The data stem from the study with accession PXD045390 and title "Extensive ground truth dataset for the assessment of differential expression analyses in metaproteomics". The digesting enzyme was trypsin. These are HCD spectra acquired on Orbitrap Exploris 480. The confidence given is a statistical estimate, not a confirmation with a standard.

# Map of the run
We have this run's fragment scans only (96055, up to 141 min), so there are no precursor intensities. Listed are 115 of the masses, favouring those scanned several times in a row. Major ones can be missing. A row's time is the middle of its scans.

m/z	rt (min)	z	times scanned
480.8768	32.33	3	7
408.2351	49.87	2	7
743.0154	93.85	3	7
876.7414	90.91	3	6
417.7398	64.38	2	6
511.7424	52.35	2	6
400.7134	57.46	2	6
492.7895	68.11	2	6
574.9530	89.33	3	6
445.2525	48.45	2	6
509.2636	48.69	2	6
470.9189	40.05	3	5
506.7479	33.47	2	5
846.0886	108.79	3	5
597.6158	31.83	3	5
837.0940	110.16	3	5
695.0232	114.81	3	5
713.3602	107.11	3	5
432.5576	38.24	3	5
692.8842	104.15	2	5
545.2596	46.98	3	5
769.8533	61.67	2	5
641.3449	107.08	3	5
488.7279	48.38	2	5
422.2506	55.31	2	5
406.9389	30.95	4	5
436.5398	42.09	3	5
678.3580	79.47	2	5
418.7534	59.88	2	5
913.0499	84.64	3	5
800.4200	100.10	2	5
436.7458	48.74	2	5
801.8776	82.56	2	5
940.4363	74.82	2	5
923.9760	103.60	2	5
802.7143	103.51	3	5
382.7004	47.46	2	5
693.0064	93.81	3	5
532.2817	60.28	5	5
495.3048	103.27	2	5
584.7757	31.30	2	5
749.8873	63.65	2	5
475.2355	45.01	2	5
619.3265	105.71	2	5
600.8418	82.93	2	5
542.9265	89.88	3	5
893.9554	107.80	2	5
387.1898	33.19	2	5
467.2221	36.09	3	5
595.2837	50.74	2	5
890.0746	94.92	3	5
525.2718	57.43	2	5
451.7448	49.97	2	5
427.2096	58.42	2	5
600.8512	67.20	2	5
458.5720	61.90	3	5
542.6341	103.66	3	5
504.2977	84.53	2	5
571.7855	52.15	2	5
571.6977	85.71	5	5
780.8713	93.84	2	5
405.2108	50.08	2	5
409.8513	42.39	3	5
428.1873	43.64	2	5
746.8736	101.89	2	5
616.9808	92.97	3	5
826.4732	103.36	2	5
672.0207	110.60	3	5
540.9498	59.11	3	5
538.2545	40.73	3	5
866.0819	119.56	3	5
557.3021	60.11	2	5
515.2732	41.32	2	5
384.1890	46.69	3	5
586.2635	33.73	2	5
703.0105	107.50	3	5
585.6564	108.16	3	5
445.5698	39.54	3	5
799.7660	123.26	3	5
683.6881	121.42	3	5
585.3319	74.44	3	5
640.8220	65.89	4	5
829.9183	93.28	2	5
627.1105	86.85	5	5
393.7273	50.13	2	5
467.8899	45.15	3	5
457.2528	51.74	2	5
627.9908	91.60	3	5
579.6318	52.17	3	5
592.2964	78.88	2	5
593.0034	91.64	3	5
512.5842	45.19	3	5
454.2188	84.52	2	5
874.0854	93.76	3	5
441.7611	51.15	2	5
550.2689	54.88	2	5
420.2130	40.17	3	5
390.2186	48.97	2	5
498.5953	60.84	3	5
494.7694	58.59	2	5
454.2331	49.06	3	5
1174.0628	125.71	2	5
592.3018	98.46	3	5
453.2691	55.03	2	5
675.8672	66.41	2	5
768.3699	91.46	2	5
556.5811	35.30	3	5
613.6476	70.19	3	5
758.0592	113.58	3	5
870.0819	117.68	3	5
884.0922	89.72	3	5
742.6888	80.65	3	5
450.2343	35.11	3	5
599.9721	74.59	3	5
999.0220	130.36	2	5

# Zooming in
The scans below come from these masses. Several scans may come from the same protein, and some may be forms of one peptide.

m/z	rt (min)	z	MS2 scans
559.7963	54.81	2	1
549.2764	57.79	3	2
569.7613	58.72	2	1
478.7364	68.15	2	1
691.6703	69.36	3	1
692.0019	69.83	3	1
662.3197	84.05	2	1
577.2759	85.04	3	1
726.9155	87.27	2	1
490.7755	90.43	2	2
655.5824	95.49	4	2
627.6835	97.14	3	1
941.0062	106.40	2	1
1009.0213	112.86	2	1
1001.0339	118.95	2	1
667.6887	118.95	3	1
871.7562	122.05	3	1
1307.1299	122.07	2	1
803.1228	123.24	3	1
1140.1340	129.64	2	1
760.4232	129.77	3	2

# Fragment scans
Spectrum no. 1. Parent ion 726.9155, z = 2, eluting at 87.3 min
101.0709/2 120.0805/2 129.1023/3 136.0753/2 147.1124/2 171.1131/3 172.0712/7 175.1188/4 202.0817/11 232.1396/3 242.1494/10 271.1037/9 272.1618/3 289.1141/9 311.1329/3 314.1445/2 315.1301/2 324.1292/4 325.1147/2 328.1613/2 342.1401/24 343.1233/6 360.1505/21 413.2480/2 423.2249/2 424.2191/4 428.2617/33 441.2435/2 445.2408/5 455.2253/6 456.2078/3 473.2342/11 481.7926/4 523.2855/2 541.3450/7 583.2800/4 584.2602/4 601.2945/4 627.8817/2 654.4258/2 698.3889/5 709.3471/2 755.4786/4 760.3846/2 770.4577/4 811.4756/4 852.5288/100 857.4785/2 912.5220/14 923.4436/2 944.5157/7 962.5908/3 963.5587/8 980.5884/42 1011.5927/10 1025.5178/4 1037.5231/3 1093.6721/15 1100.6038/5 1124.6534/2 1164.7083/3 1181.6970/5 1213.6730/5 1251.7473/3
Matched peaks: {"y1": 175.12, "y2": 232.14, "y4": 428.26, "y5": 541.35, "y6": 654.43, "y7": 755.48, "y8": 852.53, "y9": 980.59, "y10": 1093.67, "y11": 1164.71, "y12": 1251.75, "b2": 202.08, "b3": 289.11, "b4": 360.15, "b5": 473.23, "b6": 601.29, "y9-NH3": 963.56, "y9-H2O²⁺": 481.79, "b3-H2O": 271.10, "b4-H2O": 342.14, "b4-NH3": 343.12, "b5-H2O": 455.23, "b5-NH3": 456.21, "b6-H2O": 583.28, "a5": 445.24, "IQ internal": 242.15, "SAI internal": 272.16, "Q immonium": 101.07}
Putative IDs:
#1 SNSAIQPTLIPVGR: firm
Source protein: Short-chain dehydrogenase/reductase (pRL80048, Q1M9G6, Rhizobium johnstonii)

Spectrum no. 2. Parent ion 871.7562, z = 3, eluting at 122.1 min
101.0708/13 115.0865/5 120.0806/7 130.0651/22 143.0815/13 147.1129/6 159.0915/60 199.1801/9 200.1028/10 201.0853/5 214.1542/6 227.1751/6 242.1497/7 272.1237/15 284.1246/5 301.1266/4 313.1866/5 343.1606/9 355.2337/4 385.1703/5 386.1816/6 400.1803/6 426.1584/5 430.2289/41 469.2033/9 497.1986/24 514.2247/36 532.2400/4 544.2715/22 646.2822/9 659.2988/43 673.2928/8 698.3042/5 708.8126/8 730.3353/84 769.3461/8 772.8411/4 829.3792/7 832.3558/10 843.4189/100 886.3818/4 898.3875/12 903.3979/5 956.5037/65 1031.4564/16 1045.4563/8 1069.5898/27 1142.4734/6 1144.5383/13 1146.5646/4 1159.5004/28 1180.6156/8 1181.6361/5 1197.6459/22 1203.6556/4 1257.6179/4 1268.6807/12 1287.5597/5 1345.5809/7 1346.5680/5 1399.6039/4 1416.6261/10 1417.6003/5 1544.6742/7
Matched peaks: {"y1": 147.11, "y4": 430.23, "y5": 544.27, "y6": 659.30, "y7": 730.34, "y8": 843.42, "y9": 956.50, "y10": 1069.59, "y11": 1197.65, "y12": 1268.68, "b2": 143.08, "b3": 272.12, "b4": 343.16, "b5": 400.18, "b6": 514.22, "b8": 698.30, "b9": 769.35, "b10": 898.39, "b11": 1045.46, "b12": 1159.50, "b13": 1345.58, "b14": 1416.63, "b15": 1544.67, "y11-NH3": 1180.62, "b6-NH3": 497.20, "b12-NH3": 1142.47, "a2": 115.09, "LL-CO internal": 199.18, "AQ internal": 200.10, "AE internal": 201.09, "QL-CO internal": 214.15, "LL internal": 227.18, "QL internal": 242.15, "PGE internal": 284.12, "NW internal": 301.13, "AQL internal": 313.19, "QLL internal": 355.23, "PSAE internal": 385.17, "WAQ internal": 386.18, "PSAEF internal": 532.24, "PSAEFN internal": 646.28, "Q immonium": 101.07, "F immonium": 120.08, "W immonium": 159.09}
Putative IDs:
#1 AAEAGNPSAEFNWAQLLIADNPGEK: firm
Source protein: Polar organelle development protein (RL4039, Q1MC03, Rhizobium johnstonii)

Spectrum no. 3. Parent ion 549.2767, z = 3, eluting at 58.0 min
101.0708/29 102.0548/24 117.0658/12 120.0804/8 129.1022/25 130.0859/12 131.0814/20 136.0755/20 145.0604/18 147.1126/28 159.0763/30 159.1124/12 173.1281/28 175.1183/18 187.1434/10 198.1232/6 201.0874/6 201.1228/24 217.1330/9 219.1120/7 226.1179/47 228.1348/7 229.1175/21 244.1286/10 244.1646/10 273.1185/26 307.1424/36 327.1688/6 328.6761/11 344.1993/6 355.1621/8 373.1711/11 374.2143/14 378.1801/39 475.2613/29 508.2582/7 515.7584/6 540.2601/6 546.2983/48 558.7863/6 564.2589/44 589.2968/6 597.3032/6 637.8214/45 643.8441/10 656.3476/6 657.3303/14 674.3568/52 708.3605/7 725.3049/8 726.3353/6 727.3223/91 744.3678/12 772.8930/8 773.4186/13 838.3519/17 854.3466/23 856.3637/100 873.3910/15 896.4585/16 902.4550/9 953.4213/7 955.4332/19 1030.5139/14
Matched peaks: {"y1": 175.12, "y3": 374.21, "y4": 475.26, "y5": 546.30, "y6": 674.36, "y7": 773.42, "y14²⁺": 744.37, "b2": 159.08, "b9": 873.39, "y6-H2O": 656.35, "y6-NH3": 657.33, "y6-H2O²⁺": 328.68, "b7-H2O": 597.30, "b8-H2O": 726.34, "b8-NH3": 727.32, "b9-NH3": 856.36, "b10-NH3": 955.43, "a2": 131.08, "SL-CO internal": 173.13, "SL internal": 201.12, "ATA-H2O internal": 226.12, "VQ internal": 228.13, "EV internal": 229.12, "ATA internal": 244.13, "SQG internal": 273.12, "Q immonium": 101.07, "E immonium": 102.05}
Putative IDs:
#1 ASQGASLEEVQATAQR: good
Source protein: PTS-dependent dihydroxyacetone kinase, dihydroxyacetone binding subunit (dhaK3, Q1MIG6, Rhizobium johnstonii)

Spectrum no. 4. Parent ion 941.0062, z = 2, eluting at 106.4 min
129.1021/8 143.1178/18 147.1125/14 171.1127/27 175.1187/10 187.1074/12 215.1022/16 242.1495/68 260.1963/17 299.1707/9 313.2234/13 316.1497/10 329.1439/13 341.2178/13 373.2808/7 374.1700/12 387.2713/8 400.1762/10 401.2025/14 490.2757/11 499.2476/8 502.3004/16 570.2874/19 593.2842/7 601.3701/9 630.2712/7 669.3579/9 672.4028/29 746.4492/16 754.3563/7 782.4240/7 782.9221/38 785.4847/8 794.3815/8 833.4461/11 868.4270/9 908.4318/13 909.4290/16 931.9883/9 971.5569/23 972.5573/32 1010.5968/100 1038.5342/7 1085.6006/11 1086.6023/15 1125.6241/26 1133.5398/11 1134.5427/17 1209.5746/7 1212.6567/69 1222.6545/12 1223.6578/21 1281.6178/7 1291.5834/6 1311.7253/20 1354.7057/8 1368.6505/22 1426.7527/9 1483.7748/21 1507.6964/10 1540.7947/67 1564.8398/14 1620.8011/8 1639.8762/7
Matched peaks: {"y1": 175.12, "y3": 387.27, "y4": 502.30, "y5": 601.37, "y6": 672.40, "y7": 785.48, "y9": 1010.60, "y10": 1125.62, "y11": 1212.66, "y12": 1311.73, "y13": 1426.75, "y14": 1483.77, "y15": 1540.79, "y16": 1639.88, "b2": 171.11, "b3": 242.15, "b4": 341.22, "b7": 570.29, "b8": 669.36, "a2": 143.12, "a4": 313.22, "VS internal": 187.11, "VGGD internal": 329.14}
Putative IDs:
#1 AVAVGGDVSDPQIAVDLVR: firm
Source protein: Short-chain dehydrogenase/reductase (pRL80048, Q1M9G6, Rhizobium johnstonii)
Probable second peptide in the scan: DVTPLMHNPQPFEILK [z=2] - y1 147.11, b2 215.10, y2 260.20, b3 316.15, y3 373.28, y6 746.45, b7 794.38, b8 908.43, y8 971.56, y9 1085.60, b10 1133.54, y10 1222.65

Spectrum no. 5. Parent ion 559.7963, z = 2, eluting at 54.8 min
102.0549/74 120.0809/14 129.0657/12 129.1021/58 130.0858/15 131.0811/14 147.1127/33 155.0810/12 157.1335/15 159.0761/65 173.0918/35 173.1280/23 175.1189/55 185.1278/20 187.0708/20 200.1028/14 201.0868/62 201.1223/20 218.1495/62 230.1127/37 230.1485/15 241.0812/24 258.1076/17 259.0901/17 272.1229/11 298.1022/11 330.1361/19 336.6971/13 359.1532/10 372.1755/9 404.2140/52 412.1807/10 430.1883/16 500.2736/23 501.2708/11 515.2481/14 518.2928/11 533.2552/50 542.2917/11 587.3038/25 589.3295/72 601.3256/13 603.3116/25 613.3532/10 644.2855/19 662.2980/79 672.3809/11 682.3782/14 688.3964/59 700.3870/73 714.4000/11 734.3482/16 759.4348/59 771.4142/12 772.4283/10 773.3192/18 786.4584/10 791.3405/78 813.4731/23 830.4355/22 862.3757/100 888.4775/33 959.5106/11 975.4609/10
Matched peaks: {"y1": 175.12, "y4": 518.29, "y5": 589.33, "y6": 688.40, "y7": 759.43, "y8": 888.48, "y9": 959.51, "b2": 159.08, "b3": 230.11, "b4": 359.15, "b5": 430.19, "y4-NH3": 501.27, "b5-H2O": 412.18, "a2": 131.08, "GAE internal": 258.11, "AEA internal": 272.12, "E immonium": 102.05}
Putative IDs:
#1 TGAEAVAETIR via the M+1 peak: firm
Source protein: Short-chain dehydrogenase/reductase (pRL80048, Q1M9G6, Rhizobium johnstonii)

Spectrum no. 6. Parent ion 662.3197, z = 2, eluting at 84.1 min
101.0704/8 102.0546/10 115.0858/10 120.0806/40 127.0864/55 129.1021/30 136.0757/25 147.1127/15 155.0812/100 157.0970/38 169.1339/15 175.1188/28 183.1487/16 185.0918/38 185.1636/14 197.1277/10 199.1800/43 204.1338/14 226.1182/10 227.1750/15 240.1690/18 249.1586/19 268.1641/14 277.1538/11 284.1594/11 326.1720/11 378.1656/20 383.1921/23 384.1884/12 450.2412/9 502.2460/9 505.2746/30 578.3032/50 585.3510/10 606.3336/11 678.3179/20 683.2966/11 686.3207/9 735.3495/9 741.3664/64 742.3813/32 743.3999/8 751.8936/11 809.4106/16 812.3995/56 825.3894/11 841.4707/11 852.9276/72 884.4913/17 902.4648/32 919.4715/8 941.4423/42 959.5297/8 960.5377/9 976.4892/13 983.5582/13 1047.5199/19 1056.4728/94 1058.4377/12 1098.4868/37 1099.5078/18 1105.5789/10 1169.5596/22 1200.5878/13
Matched peaks: {"y1": 175.12, "y3": 450.24, "y5": 578.30, "y6": 741.37, "y7": 812.40, "y8": 941.44, "y9": 1056.47, "y10": 1169.56, "b2": 155.08, "b3": 268.16, "b4": 383.19, "a2": 127.09, "a3": 240.17, "PID internal": 326.17, "Q immonium": 101.07, "E immonium": 102.05, "F immonium": 120.08, "Y immonium": 136.08}
Putative IDs:
#1 GPIDEAYGAFQR: firm
Source protein: Polar organelle development protein (RL4039, Q1MC03, Rhizobium johnstonii)

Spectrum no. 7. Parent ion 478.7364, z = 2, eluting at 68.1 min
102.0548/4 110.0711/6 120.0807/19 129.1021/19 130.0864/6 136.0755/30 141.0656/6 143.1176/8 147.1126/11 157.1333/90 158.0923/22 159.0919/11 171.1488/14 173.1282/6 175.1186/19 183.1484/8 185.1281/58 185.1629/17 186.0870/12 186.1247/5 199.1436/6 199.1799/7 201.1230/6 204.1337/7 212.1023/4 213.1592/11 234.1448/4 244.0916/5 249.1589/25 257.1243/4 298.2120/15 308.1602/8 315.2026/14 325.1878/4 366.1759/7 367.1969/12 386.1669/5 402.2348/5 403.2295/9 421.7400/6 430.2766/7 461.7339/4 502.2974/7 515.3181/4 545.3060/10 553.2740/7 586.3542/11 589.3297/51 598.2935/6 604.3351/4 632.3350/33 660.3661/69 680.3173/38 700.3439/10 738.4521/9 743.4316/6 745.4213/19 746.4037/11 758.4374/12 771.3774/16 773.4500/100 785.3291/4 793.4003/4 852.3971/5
Matched peaks: {"y1": 147.11, "y2": 204.13, "y3": 367.20, "y4": 553.27, "y5": 700.34, "y6": 771.38, "b2": 186.09, "b3": 257.12, "y1-H2O": 129.10, "y1-NH3": 130.09, "y2-H2O": 186.12, "a2": 158.09, "F immonium": 120.08, "Y immonium": 136.08, "W immonium": 159.09}
Putative IDs:
#1 NAAFWYGK: firm
Source protein: Polar organelle development protein (RL4039, Q1MC03, Rhizobium johnstonii)
Probable second peptide in the scan: AILASVVER [z=2] - y1 175.12, b2 185.13, b3 298.21, y3 403.23, y4 502.30, y5 589.33, y6 660.37, y7 773.45

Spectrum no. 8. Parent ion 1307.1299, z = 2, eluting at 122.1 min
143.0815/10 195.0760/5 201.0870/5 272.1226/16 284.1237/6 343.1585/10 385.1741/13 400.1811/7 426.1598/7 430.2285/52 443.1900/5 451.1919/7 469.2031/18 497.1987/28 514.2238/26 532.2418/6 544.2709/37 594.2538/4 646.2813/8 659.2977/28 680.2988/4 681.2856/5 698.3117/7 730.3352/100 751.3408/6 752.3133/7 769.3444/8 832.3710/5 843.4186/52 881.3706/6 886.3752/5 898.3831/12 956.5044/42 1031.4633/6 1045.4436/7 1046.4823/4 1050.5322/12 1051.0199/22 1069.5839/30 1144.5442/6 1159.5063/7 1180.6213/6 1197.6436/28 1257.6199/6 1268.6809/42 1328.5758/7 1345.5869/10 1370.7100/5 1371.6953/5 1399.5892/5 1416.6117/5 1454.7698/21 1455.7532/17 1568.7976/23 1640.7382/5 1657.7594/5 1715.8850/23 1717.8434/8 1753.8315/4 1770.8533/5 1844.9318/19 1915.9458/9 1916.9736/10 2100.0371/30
The same neutral mass as scan 2, in a different charge state and at about the same time. The peaks in common include that scan's y5, y6, y7, y8, y9, y10, y11 and y12.
Matched peaks: {"y4": 430.23, "y5": 544.27, "y6": 659.30, "y7": 730.34, "y8": 843.42, "y9": 956.50, "y10": 1069.58, "y11": 1197.64, "y12": 1268.68, "y13": 1454.77, "y14": 1568.80, "y15": 1715.89, "y16": 1844.93, "y17": 1915.95, "y19": 2100.04, "y19²⁺": 1050.53, "b2": 143.08, "b3": 272.12, "b4": 343.16, "b5": 400.18, "b6": 514.22, "b8": 698.31, "b9": 769.34, "b10": 898.38, "b11": 1045.44, "b12": 1159.51, "b13": 1345.59, "b14": 1416.61, "b16": 1657.76, "b17": 1770.85, "y11-NH3": 1180.62, "b6-NH3": 497.20, "b7-NH3": 594.25, "b8-H2O": 680.30, "b8-NH3": 681.29, "b9-H2O": 751.34, "b9-NH3": 752.31, "b10-NH3": 881.37, "b14-NH3": 1399.59, "b16-NH3": 1640.74, "b17-NH3": 1753.83, "AE internal": 201.09, "PGE internal": 284.12, "PSAEF internal": 532.24, "PSAEFN internal": 646.28}
Putative IDs:
#1 AAEAGNPSAEFNWAQLLIADNPGEK: firm
Source protein: Polar organelle development protein (RL4039, Q1MC03, Rhizobium johnstonii)

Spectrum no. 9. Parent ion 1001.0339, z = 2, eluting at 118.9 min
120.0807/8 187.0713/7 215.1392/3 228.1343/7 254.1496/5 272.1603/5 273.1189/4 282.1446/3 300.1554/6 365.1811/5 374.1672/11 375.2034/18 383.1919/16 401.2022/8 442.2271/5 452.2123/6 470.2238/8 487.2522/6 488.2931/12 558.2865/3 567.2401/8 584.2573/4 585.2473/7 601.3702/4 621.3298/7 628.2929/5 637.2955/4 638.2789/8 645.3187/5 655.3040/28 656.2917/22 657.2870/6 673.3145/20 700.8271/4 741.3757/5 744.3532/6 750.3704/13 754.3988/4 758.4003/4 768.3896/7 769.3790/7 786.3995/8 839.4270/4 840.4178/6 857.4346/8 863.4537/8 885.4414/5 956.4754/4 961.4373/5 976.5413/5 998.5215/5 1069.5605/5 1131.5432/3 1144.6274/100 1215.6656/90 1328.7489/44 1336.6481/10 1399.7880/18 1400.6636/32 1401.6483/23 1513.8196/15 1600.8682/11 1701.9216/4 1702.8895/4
Matched peaks: {"y5": 621.33, "y6": 750.37, "y7": 863.45, "y8": 976.54, "y10": 1144.63, "y11": 1215.67, "y12": 1328.75, "y13": 1399.79, "y14": 1513.82, "y15": 1600.87, "y16": 1701.92, "b2": 187.07, "b3": 300.16, "b4": 401.20, "b7": 673.31, "b8": 786.40, "b9": 857.43, "b3-H2O": 282.14, "b4-H2O": 383.19, "b5-H2O": 470.22, "b6-NH3": 585.25, "b7-H2O": 655.30, "b7-NH3": 656.29, "b8-H2O": 768.39, "b8-NH3": 769.38, "b9-H2O": 839.43, "b9-NH3": 840.42, "a3": 272.16, "a7": 645.32, "a8": 758.40, "IT internal": 215.14, "SNA internal": 273.12, "TSNA internal": 374.17}
Putative IDs:
#1 EGITSNAIAPALIETEMLK: firm
Source protein: Short-chain dehydrogenase/reductase (pRL80048, Q1M9G6, Rhizobium johnstonii)
Probable second peptide in the scan: NLFLLPGDGIGPEAM[Oxidation]GEVR [z=2] - b2 228.13, b3 375.20, b5 601.37, y9 961.44, y11 1131.54

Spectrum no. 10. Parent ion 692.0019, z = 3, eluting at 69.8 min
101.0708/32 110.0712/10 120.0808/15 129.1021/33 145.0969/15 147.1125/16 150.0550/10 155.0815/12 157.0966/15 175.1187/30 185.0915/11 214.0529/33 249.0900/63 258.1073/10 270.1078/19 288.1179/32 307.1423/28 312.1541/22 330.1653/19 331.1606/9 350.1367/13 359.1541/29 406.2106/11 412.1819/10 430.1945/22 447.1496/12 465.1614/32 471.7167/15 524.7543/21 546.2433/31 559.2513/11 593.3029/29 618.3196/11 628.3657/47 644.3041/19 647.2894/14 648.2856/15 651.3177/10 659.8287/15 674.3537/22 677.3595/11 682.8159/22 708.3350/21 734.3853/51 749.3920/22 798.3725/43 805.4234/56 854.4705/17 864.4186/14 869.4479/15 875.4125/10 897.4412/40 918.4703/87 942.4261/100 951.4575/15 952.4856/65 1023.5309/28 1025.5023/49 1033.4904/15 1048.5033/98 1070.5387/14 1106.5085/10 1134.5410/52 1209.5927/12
Matched peaks: {"y1": 175.12, "y5": 593.30, "y7": 749.39, "y8": 864.42, "y9": 951.46, "y10": 1048.50, "y10²⁺": 524.75, "b6": 644.30, "b8": 798.37, "b9": 897.44, "b10": 1025.50, "b12": 1209.59, "a9": 869.45, "SDGV internal": 359.15, "Q immonium": 101.07, "F immonium": 120.08}
Putative IDs:
#1 TDRPSSPGVQPSDGVGVFDR via the M+1 peak: good
Source protein: Polar organelle development protein (RL4039, Q1MC03, Rhizobium johnstonii)

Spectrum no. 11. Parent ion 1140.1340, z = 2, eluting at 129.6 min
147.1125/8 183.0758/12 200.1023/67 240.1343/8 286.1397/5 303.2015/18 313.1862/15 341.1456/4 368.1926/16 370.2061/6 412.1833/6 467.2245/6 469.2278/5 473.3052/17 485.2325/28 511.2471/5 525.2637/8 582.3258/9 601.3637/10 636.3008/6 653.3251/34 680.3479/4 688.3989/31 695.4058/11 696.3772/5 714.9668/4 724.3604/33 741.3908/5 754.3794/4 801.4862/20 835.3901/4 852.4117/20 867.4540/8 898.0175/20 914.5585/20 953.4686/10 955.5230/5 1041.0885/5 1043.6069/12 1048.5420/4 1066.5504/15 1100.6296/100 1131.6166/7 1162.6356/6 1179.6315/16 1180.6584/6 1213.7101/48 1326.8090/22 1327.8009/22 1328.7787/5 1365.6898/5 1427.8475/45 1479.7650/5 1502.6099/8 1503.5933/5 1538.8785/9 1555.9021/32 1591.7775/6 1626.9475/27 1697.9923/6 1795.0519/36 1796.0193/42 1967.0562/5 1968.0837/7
Matched peaks: {"y1": 147.11, "y3": 303.20, "y5": 473.31, "y6": 601.36, "y7": 688.40, "y8": 801.49, "y9": 914.56, "y10": 1043.61, "y11": 1100.63, "y12": 1213.71, "y13": 1326.81, "y14": 1427.85, "y15": 1555.90, "y16": 1626.95, "y17": 1697.99, "y18": 1795.05, "y18²⁺": 898.02, "y19²⁺": 955.52, "y20": 1967.06, "b2": 200.10, "b3": 313.19, "b4": 370.21, "b5": 485.23, "b7": 653.33, "b8": 724.36, "b9": 852.41, "b10": 953.47, "b11": 1066.55, "b12": 1179.63, "b14": 1365.69, "y15-NH3": 1538.88, "b2-NH3": 183.08, "b5-H2O": 467.22, "b7-NH3": 636.30, "b9-NH3": 835.39, "b11-H2O": 1048.54, "precursor-NH3²⁺": 1131.62, "PAA internal": 240.13, "LGD internal": 286.14, "GDPA internal": 341.15, "PAAQ internal": 368.19, "PAAQTL internal": 582.33, "y13 13C": 1327.80}
Putative IDs:
#1 AQLGDPAAQTLIGEILSQGLGVK: firm
Source protein: Polar organelle development protein (RL4039, Q1MC03, Rhizobium johnstonii)

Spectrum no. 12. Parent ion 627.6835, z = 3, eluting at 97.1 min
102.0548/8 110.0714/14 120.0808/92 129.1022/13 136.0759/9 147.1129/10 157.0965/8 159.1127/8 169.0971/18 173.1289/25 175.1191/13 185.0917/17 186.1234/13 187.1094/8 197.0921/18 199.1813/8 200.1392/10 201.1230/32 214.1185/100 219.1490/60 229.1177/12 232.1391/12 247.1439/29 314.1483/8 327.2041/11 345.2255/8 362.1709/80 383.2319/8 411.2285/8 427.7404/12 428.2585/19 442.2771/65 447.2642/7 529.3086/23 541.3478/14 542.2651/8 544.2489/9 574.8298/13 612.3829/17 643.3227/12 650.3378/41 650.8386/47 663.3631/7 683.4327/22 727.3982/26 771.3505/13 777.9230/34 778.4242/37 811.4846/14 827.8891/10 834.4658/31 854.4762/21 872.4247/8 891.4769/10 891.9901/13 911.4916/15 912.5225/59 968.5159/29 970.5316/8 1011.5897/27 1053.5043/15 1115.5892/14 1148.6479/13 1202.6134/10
Matched peaks: {"y1": 175.12, "y3": 345.23, "y4": 442.28, "y5": 541.35, "y6": 612.38, "y7": 683.43, "y8": 811.48, "y9": 912.52, "y10": 1011.59, "y11": 1148.65, "y11²⁺": 574.83, "y14²⁺": 727.40, "y15²⁺": 777.92, "y16²⁺": 834.47, "y17²⁺": 891.48, "b2": 214.12, "b3": 327.20, "b4": 428.26, "b2-NH3": 197.09, "b4-NH3": 411.23, "a2": 186.12, "VT-CO internal": 173.13, "VT internal": 201.12, "H immonium": 110.07, "F immonium": 120.08, "y15²⁺ 13C": 778.42}
Putative IDs:
#1 VNLTSAFHVTQAAVPGLR: firm
Source protein: Short-chain dehydrogenase/reductase (pRL80048, Q1M9G6, Rhizobium johnstonii)

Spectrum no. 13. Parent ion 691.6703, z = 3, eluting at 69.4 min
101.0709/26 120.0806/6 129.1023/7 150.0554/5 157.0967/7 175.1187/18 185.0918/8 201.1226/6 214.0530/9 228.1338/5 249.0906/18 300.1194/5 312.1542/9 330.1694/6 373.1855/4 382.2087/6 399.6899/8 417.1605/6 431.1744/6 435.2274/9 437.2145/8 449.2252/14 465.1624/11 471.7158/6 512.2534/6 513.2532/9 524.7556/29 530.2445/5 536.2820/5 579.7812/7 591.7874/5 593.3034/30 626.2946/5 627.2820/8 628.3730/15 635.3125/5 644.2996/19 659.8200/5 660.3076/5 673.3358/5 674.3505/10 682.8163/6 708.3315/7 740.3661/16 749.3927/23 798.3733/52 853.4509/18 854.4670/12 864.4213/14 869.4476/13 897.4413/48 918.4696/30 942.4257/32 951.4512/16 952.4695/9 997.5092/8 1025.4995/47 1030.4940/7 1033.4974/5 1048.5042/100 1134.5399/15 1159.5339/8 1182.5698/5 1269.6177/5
Matched peaks: {"y1": 175.12, "y3": 437.21, "y4": 536.28, "y5": 593.30, "y7": 749.39, "y8": 864.42, "y9": 951.45, "y10": 1048.50, "y10²⁺": 524.76, "b3": 373.19, "b6": 644.30, "b8": 798.37, "b8²⁺": 399.69, "b9": 897.44, "b9²⁺": 449.23, "b10": 1025.50, "b10²⁺": 513.25, "y10-H2O": 1030.49, "y11-NH3": 1159.53, "y11-H2O²⁺": 579.78, "b6-H2O": 626.29, "a9": 869.45, "a10": 997.51, "GV-CO internal": 129.10, "GV internal": 157.10, "PS internal": 185.09, "VQ internal": 228.13, "PSD internal": 300.12, "PGVQ internal": 382.21, "Q immonium": 101.07, "F immonium": 120.08}
Putative IDs:
#1 TDRPSSPGVQPSDGVGVFDR: firm
Source protein: Polar organelle development protein (RL4039, Q1MC03, Rhizobium johnstonii)

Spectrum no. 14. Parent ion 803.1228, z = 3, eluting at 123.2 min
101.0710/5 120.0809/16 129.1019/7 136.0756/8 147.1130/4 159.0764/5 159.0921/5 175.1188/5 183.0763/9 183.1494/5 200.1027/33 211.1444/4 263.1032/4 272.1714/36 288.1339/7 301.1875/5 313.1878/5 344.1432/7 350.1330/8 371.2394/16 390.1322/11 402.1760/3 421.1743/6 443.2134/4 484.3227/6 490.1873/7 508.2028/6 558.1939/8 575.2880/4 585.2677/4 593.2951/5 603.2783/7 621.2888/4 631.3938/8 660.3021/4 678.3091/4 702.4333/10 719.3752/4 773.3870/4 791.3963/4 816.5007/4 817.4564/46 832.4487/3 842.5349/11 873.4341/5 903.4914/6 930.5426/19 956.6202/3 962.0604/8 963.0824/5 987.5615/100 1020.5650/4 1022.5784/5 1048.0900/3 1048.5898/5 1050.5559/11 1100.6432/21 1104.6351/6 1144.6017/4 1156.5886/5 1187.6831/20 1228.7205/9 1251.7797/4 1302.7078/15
Against scan 11, the neutral mass is about 128.09 Da heavier. Shared peaks include scan 11's b2, b3 and y1. Shifted by that mass, divided by the ion's charge: that scan's y7 to 816.50 (y8 here), y11 to 1228.72 (y12 here), y18²⁺ to 962.06 (y19²⁺ here).
Matched peaks: {"y1": 147.11, "y8": 816.50, "y12": 1228.72, "y19²⁺": 962.06, "y21²⁺": 1048.09, "y22²⁺": 1104.64, "b2": 200.10, "b3": 313.19, "y1-H2O": 129.10, "b2-NH3": 183.08, "Q immonium": 101.07, "y21²⁺ 13C": 1048.59}
Putative IDs:
#1 AQLGDPAAQTLIGEILSQGLGVKK: good
Source protein: Polar organelle development protein (RL4039, Q1MC03, Rhizobium johnstonii)

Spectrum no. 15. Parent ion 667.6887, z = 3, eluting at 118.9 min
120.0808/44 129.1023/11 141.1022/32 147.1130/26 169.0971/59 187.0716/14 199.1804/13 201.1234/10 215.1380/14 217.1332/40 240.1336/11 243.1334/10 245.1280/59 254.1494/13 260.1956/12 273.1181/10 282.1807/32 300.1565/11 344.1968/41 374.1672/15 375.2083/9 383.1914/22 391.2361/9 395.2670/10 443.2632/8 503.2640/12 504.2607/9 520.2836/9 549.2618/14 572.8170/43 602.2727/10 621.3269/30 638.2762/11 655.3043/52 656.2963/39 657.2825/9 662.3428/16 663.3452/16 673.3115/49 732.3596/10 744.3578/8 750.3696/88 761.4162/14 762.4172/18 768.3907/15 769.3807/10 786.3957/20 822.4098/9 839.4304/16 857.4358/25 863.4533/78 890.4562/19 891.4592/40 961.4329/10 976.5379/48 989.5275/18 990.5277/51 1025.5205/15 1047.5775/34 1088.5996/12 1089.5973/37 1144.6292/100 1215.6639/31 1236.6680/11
Same neutral mass as scan 9, in a different charge state and at about the same time. The peaks in common include scan 9's b8, b9, y5, y6, y7, y8, y10 and y11.
Matched peaks: {"y1": 147.11, "y2": 260.20, "y3": 391.24, "y4": 520.28, "y5": 621.33, "y6": 750.37, "y7": 863.45, "y8": 976.54, "y9": 1047.58, "y10": 1144.63, "y10²⁺": 572.82, "y11": 1215.66, "b2": 187.07, "b3": 300.16, "b6": 602.27, "b7": 673.31, "b8": 786.40, "b9": 857.44, "b11": 1025.52, "y1-H2O": 129.10, "y6-H2O": 732.36, "b4-H2O": 383.19, "b7-H2O": 655.30, "b7-NH3": 656.30, "b8-H2O": 768.39, "b8-NH3": 769.38, "b9-H2O": 839.43, "AP-CO internal": 141.10, "AP internal": 169.10, "IT internal": 215.14, "APA internal": 240.13, "IE internal": 243.13, "SNA internal": 273.12, "IAP internal": 282.18, "TSNA internal": 374.17, "PALI internal": 395.27}
Putative IDs:
#1 EGITSNAIAPALIETEMLK: firm
Source protein: Short-chain dehydrogenase/reductase (pRL80048, Q1M9G6, Rhizobium johnstonii)

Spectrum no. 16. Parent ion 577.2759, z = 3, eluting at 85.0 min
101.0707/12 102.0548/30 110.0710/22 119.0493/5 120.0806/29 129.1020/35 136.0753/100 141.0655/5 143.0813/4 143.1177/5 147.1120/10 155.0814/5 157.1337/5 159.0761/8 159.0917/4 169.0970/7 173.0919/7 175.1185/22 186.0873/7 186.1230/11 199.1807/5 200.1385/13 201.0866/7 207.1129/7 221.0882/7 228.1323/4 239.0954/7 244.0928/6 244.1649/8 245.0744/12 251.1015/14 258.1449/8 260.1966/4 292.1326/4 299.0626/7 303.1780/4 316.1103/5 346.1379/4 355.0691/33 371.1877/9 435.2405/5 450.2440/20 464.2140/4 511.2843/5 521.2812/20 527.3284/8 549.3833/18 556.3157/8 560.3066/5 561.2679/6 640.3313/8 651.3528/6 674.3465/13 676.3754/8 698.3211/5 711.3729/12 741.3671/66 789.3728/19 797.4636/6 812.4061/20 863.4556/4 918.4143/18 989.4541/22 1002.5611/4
Against scan 6, this peptide measures about 406.18 Da heavier. Shared peaks include that scan's y1, y3, y6 and y7. Moved by the same mass: scan 6's b2 to 561.27 (b5 here), b3 to 674.35 (b6 here), b4 to 789.37 (b7 here).
Matched peaks: {"y1": 175.12, "y2": 303.18, "y3": 450.24, "y4": 521.28, "y6": 741.37, "y6²⁺": 371.19, "y7": 812.41, "b4": 464.21, "b5": 561.27, "b6": 674.35, "b7": 789.37, "b8": 918.41, "b9": 989.45, "a2": 251.10, "GP internal": 155.08, "EA-CO internal": 173.09, "KG internal": 186.12, "EA internal": 201.09, "DE internal": 245.07, "DEA internal": 316.11, "Q immonium": 101.07, "E immonium": 102.05, "F immonium": 120.08, "Y immonium": 136.08}
Putative IDs:
#1 DYKGPIDEAYGAFQR: firm
Source protein: Polar organelle development protein (RL4039, Q1MC03, Rhizobium johnstonii)

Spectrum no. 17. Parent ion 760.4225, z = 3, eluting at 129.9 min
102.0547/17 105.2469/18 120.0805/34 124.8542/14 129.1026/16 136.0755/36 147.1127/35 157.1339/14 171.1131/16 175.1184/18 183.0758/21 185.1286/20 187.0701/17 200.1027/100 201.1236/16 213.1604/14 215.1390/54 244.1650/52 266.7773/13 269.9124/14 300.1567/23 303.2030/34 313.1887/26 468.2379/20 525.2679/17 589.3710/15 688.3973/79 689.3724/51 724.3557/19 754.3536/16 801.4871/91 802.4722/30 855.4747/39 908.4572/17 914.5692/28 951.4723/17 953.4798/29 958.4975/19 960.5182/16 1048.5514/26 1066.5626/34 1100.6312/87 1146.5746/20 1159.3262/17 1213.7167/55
Same neutral mass as scan 11, in a different charge state and at about the same time. Shared peaks include that scan's b11, y1, y3, y7, y8, y9, y11 and y12.
Matched peaks: {"y1": 147.11, "y3": 303.20, "y7": 688.40, "y8": 801.49, "y9": 914.57, "y11": 1100.63, "y12": 1213.72, "b2": 200.10, "b3": 313.19, "b8": 724.36, "b10": 953.48, "b11": 1066.56, "y1-H2O": 129.10, "b2-NH3": 183.08, "b11-H2O": 1048.55, "LG internal": 171.11, "GE internal": 187.07, "LS internal": 201.12, "TL internal": 215.14, "IGE internal": 300.16, "E immonium": 102.05}
Putative IDs:
#1 AQLGDPAAQTLIGEILSQGLGVK: firm
Source protein: Polar organelle development protein (RL4039, Q1MC03, Rhizobium johnstonii)

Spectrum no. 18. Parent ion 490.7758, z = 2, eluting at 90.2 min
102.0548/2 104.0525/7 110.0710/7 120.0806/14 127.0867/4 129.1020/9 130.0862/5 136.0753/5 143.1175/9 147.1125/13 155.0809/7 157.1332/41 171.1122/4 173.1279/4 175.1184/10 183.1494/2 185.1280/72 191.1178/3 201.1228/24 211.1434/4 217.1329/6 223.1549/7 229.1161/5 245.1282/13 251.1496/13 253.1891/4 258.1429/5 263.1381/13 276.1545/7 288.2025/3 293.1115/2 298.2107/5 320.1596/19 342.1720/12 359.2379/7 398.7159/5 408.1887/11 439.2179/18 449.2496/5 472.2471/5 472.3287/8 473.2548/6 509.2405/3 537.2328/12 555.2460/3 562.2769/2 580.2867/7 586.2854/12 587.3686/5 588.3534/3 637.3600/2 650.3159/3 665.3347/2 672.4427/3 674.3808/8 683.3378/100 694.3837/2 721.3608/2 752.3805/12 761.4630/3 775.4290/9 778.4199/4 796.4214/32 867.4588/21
Matched peaks: {"y1": 147.11, "y2": 276.15, "y3": 439.22, "y4": 586.29, "y5": 683.34, "y5²⁺": 342.17, "y6": 796.42, "y6²⁺": 398.72, "y7": 867.46, "b2": 185.13, "b3": 298.21, "y1-H2O": 129.10, "y1-NH3": 130.09, "y2-H2O": 258.14, "a2": 157.13, "LP-CO internal": 183.15, "LP internal": 211.14, "PF-CO internal": 217.13, "PF internal": 245.13, "YE internal": 293.11, "PFY internal": 408.19, "PFYE internal": 537.23, "E immonium": 102.05, "F immonium": 120.08, "Y immonium": 136.08}
Putative IDs:
#1 LALPFYEK: firm
Source protein: Polar organelle development protein (RL4039, Q1MC03, Rhizobium johnstonii)
Probable second peptide in the scan: HLPTMLTSDLALR [z=3] - y1 175.12, b2 251.15, y2 288.20, y3 359.24, b4 449.25, b5 580.29, y6 674.38, y7 775.43

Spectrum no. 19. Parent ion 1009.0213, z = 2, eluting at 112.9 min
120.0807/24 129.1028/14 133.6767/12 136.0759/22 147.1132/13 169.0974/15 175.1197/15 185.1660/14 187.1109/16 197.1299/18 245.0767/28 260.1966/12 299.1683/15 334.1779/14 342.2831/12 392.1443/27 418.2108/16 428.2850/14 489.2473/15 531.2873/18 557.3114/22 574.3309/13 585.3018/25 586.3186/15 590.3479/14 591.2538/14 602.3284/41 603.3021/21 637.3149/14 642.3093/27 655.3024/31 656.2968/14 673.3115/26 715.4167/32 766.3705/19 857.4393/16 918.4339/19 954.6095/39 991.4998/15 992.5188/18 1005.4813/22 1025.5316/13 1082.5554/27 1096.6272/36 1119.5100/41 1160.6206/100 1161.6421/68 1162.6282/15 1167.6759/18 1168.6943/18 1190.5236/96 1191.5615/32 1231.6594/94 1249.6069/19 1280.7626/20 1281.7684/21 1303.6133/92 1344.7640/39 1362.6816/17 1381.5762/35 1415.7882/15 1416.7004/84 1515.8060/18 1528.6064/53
Against scan 9, this peptide measures about 15.97 Da heavier. Shared peaks include scan 9's b7 and b9. Shifted by that mass: that scan's y5 to 637.31, y8 to 992.52, y10 to 1160.62, y11 to 1231.66, y13 to 1415.79.
Matched peaks: {"y1": 147.11, "y2": 260.20, "y5": 637.31, "y6": 766.37, "y8": 992.52, "y10": 1160.62, "y11": 1231.66, "y12": 1344.76, "y13": 1415.79, "b7": 673.31, "b9": 857.44, "b11": 1025.53, "y1-H2O": 129.10, "y10-CH4SO": 1096.63, "b7-H2O": 655.30, "b7-NH3": 656.30}
Putative IDs:
#1 EGITSNAIAPALIETEM[Oxidation]LK: good
Source protein: Short-chain dehydrogenase/reductase (pRL80048, Q1M9G6, Rhizobium johnstonii)

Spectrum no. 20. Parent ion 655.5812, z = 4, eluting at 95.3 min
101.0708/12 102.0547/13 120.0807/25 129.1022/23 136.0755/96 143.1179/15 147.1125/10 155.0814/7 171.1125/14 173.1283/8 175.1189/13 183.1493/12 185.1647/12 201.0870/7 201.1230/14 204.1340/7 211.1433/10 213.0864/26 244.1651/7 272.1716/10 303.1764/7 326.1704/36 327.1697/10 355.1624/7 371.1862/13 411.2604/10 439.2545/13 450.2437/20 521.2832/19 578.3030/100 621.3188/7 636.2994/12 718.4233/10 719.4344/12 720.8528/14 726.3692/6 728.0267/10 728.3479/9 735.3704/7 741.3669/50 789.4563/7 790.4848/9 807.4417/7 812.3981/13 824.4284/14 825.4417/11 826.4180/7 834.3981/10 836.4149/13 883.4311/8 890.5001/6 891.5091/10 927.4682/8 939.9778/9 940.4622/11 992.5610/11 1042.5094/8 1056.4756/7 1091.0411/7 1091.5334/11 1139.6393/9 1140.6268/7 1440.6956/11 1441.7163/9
Relative to scan 16, this peptide measures about 889.49 Da heavier. Shared peaks include that scan's y1, y2, y3, y4, y6, y6²⁺ and y7.
Matched peaks: {"y1": 175.12, "y2": 303.18, "y3": 450.24, "y4": 521.28, "y5": 578.30, "y6": 741.37, "y6²⁺": 371.19, "y7": 812.40, "y9": 1056.48, "y13²⁺": 726.37, "y18²⁺": 1042.51, "y19²⁺": 1091.04, "b2": 211.14, "b3": 326.17, "b4": 439.25, "b8": 890.50, "b17²⁺": 939.98, "a2": 183.15, "a4": 411.26, "GP internal": 155.08, "EA internal": 201.09, "PD internal": 213.09, "Q immonium": 101.07, "E immonium": 102.05, "F immonium": 120.08, "Y immonium": 136.08, "y19²⁺ 13C": 1091.53}
Putative IDs:
#1 LPDLPPEKDYKGPIDEAYGAFQR: firm
Source protein: Polar organelle development protein (RL4039, Q1MC03, Rhizobium johnstonii)

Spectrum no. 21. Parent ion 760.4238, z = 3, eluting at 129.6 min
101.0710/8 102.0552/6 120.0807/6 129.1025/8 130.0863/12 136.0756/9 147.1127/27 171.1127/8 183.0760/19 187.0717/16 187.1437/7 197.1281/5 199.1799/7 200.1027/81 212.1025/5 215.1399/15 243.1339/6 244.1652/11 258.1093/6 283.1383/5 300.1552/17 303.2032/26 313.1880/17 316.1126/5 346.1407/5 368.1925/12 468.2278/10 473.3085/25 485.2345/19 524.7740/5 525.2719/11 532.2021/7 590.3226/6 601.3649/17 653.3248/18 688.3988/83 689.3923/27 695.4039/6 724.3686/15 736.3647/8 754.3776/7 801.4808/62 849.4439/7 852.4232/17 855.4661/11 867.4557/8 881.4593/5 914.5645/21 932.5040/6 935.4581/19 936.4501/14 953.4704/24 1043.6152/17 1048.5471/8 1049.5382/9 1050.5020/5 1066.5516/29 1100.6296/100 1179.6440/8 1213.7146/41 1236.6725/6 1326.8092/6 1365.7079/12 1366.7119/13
Same neutral mass as scan 11, in a different charge state and at about the same time. The peaks in common include scan 11's y6, y7, y8, y9, y10, y11, y12 and y13.
Matched peaks: {"y1": 147.11, "y3": 303.20, "y5": 473.31, "y6": 601.36, "y7": 688.40, "y8": 801.48, "y9": 914.56, "y10": 1043.62, "y11": 1100.63, "y12": 1213.71, "y13": 1326.81, "b2": 200.10, "b3": 313.19, "b5": 485.23, "b7": 653.32, "b8": 724.37, "b9": 852.42, "b10": 953.47, "b11": 1066.55, "b12": 1179.64, "b13": 1236.67, "b14": 1365.71, "y1-H2O": 129.10, "y1-NH3": 130.09, "b2-NH3": 183.08, "b10-H2O": 935.46, "b10-NH3": 936.45, "b11-H2O": 1048.55, "b11-NH3": 1049.54, "LG internal": 171.11, "GE internal": 187.07, "TL-CO internal": 187.14, "TL-H2O internal": 197.13, "TL internal": 215.14, "EI internal": 243.13, "IGE internal": 300.16, "PAAQ internal": 368.19, "Q immonium": 101.07, "E immonium": 102.06, "b14 13C": 1366.71}
Putative IDs:
#1 AQLGDPAAQTLIGEILSQGLGVK: firm
Source protein: Polar organelle development protein (RL4039, Q1MC03, Rhizobium johnstonii)

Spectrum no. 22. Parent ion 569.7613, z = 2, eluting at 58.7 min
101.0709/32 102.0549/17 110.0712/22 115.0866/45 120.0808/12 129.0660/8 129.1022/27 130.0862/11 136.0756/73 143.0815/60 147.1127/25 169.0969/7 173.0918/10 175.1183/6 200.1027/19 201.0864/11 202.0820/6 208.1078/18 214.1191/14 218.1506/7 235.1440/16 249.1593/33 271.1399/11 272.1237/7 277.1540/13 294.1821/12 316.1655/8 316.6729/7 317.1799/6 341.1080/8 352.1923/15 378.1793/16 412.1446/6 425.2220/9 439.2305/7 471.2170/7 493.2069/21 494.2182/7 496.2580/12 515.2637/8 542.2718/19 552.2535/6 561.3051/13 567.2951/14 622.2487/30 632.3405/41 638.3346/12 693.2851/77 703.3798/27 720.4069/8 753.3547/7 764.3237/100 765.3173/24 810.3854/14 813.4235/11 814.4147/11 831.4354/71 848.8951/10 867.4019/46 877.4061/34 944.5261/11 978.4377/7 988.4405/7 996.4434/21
Matched peaks: {"y1": 147.11, "y2": 294.18, "y3": 425.22, "y4": 496.26, "y5": 567.30, "y6": 638.33, "y7": 753.35, "y8": 810.39, "y9": 867.40, "y10": 996.44, "b2": 143.08, "b3": 272.12, "y1-H2O": 129.10, "y1-NH3": 130.09, "y2-NH3": 277.15, "y10-H2O": 978.44, "a2": 115.09, "AAA internal": 214.12, "E immonium": 102.05, "F immonium": 120.08}
Putative IDs:
#1 AAEGGDAAAMFK: firm
Source protein: Polar organelle development protein (RL4039, Q1MC03, Rhizobium johnstonii)
Probable second peptide in the scan: KSTPFAAQIAAEDC[Carbamidomethyl]AK [z=3] - y2 218.15, b3 317.18, y3 378.18, y4 493.21, b5 561.31, y5 622.25, b6 632.34, y6 693.29, b7 703.38, y7 764.32, b8 831.44, y8 877.41

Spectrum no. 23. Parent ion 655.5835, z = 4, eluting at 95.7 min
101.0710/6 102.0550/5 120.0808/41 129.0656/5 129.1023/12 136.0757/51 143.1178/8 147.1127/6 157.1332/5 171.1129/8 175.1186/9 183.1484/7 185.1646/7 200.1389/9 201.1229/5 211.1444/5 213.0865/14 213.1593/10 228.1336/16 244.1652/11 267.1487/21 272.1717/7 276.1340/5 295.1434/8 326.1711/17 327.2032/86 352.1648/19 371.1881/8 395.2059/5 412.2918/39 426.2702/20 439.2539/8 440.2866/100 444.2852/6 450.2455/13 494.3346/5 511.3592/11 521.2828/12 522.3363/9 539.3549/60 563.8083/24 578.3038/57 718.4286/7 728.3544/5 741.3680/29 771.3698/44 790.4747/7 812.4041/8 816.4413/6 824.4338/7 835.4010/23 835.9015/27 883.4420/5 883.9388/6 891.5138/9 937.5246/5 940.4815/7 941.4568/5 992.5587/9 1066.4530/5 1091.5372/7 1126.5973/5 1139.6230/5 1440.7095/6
The same precursor as scan 20 and at about the same time. Recurring here: scan 20's b4, y1, y3, y4, y5, y6, y6²⁺ and y7.
Matched peaks: {"y1": 175.12, "y3": 450.25, "y4": 521.28, "y5": 578.30, "y6": 741.37, "y6²⁺": 371.19, "y7": 812.40, "b2": 211.14, "b3": 326.17, "b4": 439.25, "a2": 183.15, "GAF internal": 276.13, "Q immonium": 101.07, "E immonium": 102.06, "F immonium": 120.08, "Y immonium": 136.08}
Putative IDs:
#1 LPDLPPEKDYKGPIDEAYGAFQR: good
Source protein: Polar organelle development protein (RL4039, Q1MC03, Rhizobium johnstonii)

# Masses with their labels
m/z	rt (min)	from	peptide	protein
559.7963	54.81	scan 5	TGAEAVAETIR via the M+1 peak	Short-chain dehydrogenase/reductase (Q1M9G6)
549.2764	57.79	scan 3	ASQGASLEEVQATAQR	dhaK3
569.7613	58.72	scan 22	AAEGGDAAAMFK	Polar organelle development protein (Q1MC03)
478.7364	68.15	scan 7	NAAFWYGK	Polar organelle development protein (Q1MC03)
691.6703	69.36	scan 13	TDRPSSPGVQPSDGVGVFDR	Polar organelle development protein (Q1MC03)
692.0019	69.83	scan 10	TDRPSSPGVQPSDGVGVFDR via the M+1 peak	Polar organelle development protein (Q1MC03)
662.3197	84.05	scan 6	GPIDEAYGAFQR	Polar organelle development protein (Q1MC03)
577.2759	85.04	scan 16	DYKGPIDEAYGAFQR	Polar organelle development protein (Q1MC03)
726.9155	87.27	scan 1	SNSAIQPTLIPVGR	Short-chain dehydrogenase/reductase (Q1M9G6)
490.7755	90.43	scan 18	LALPFYEK	Polar organelle development protein (Q1MC03)
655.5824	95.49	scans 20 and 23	LPDLPPEKDYKGPIDEAYGAFQR	Polar organelle development protein (Q1MC03)
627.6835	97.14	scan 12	VNLTSAFHVTQAAVPGLR	Short-chain dehydrogenase/reductase (Q1M9G6)
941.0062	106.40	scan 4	AVAVGGDVSDPQIAVDLVR	Short-chain dehydrogenase/reductase (Q1M9G6)
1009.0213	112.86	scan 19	EGITSNAIAPALIETEM[Oxidation]LK	Short-chain dehydrogenase/reductase (Q1M9G6)
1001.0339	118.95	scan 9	EGITSNAIAPALIETEMLK	Short-chain dehydrogenase/reductase (Q1M9G6)
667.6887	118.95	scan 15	EGITSNAIAPALIETEMLK	Short-chain dehydrogenase/reductase (Q1M9G6)
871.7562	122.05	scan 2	AAEAGNPSAEFNWAQLLIADNPGEK	Polar organelle development protein (Q1MC03)
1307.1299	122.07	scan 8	AAEAGNPSAEFNWAQLLIADNPGEK	Polar organelle development protein (Q1MC03)
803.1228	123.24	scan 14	AQLGDPAAQTLIGEILSQGLGVKK	Polar organelle development protein (Q1MC03)
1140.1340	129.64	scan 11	AQLGDPAAQTLIGEILSQGLGVK	Polar organelle development protein (Q1MC03)
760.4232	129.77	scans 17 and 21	AQLGDPAAQTLIGEILSQGLGVK	Polar organelle development protein (Q1MC03)

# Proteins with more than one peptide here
- Scans 1, 4, 5, 9, 12, 15 and 19: 5 peptides of Short-chain dehydrogenase/reductase (pRL80048, Q1M9G6, Rhizobium johnstonii). These scans cover residues 42-52, 58-76, 114-131 and 177-209 of its 243 residues.
- Scans 2, 6, 7, 8, 10, 11, 13, 14, 16, 17, 18, 20, 21, 22 and 23: 10 peptides of Polar organelle development protein (RL4039, Q1MC03, Rhizobium johnstonii). These scans cover residues 49-68, 73-95, 109-132, 136-155, 180-204 and 208-215 of its 360 residues.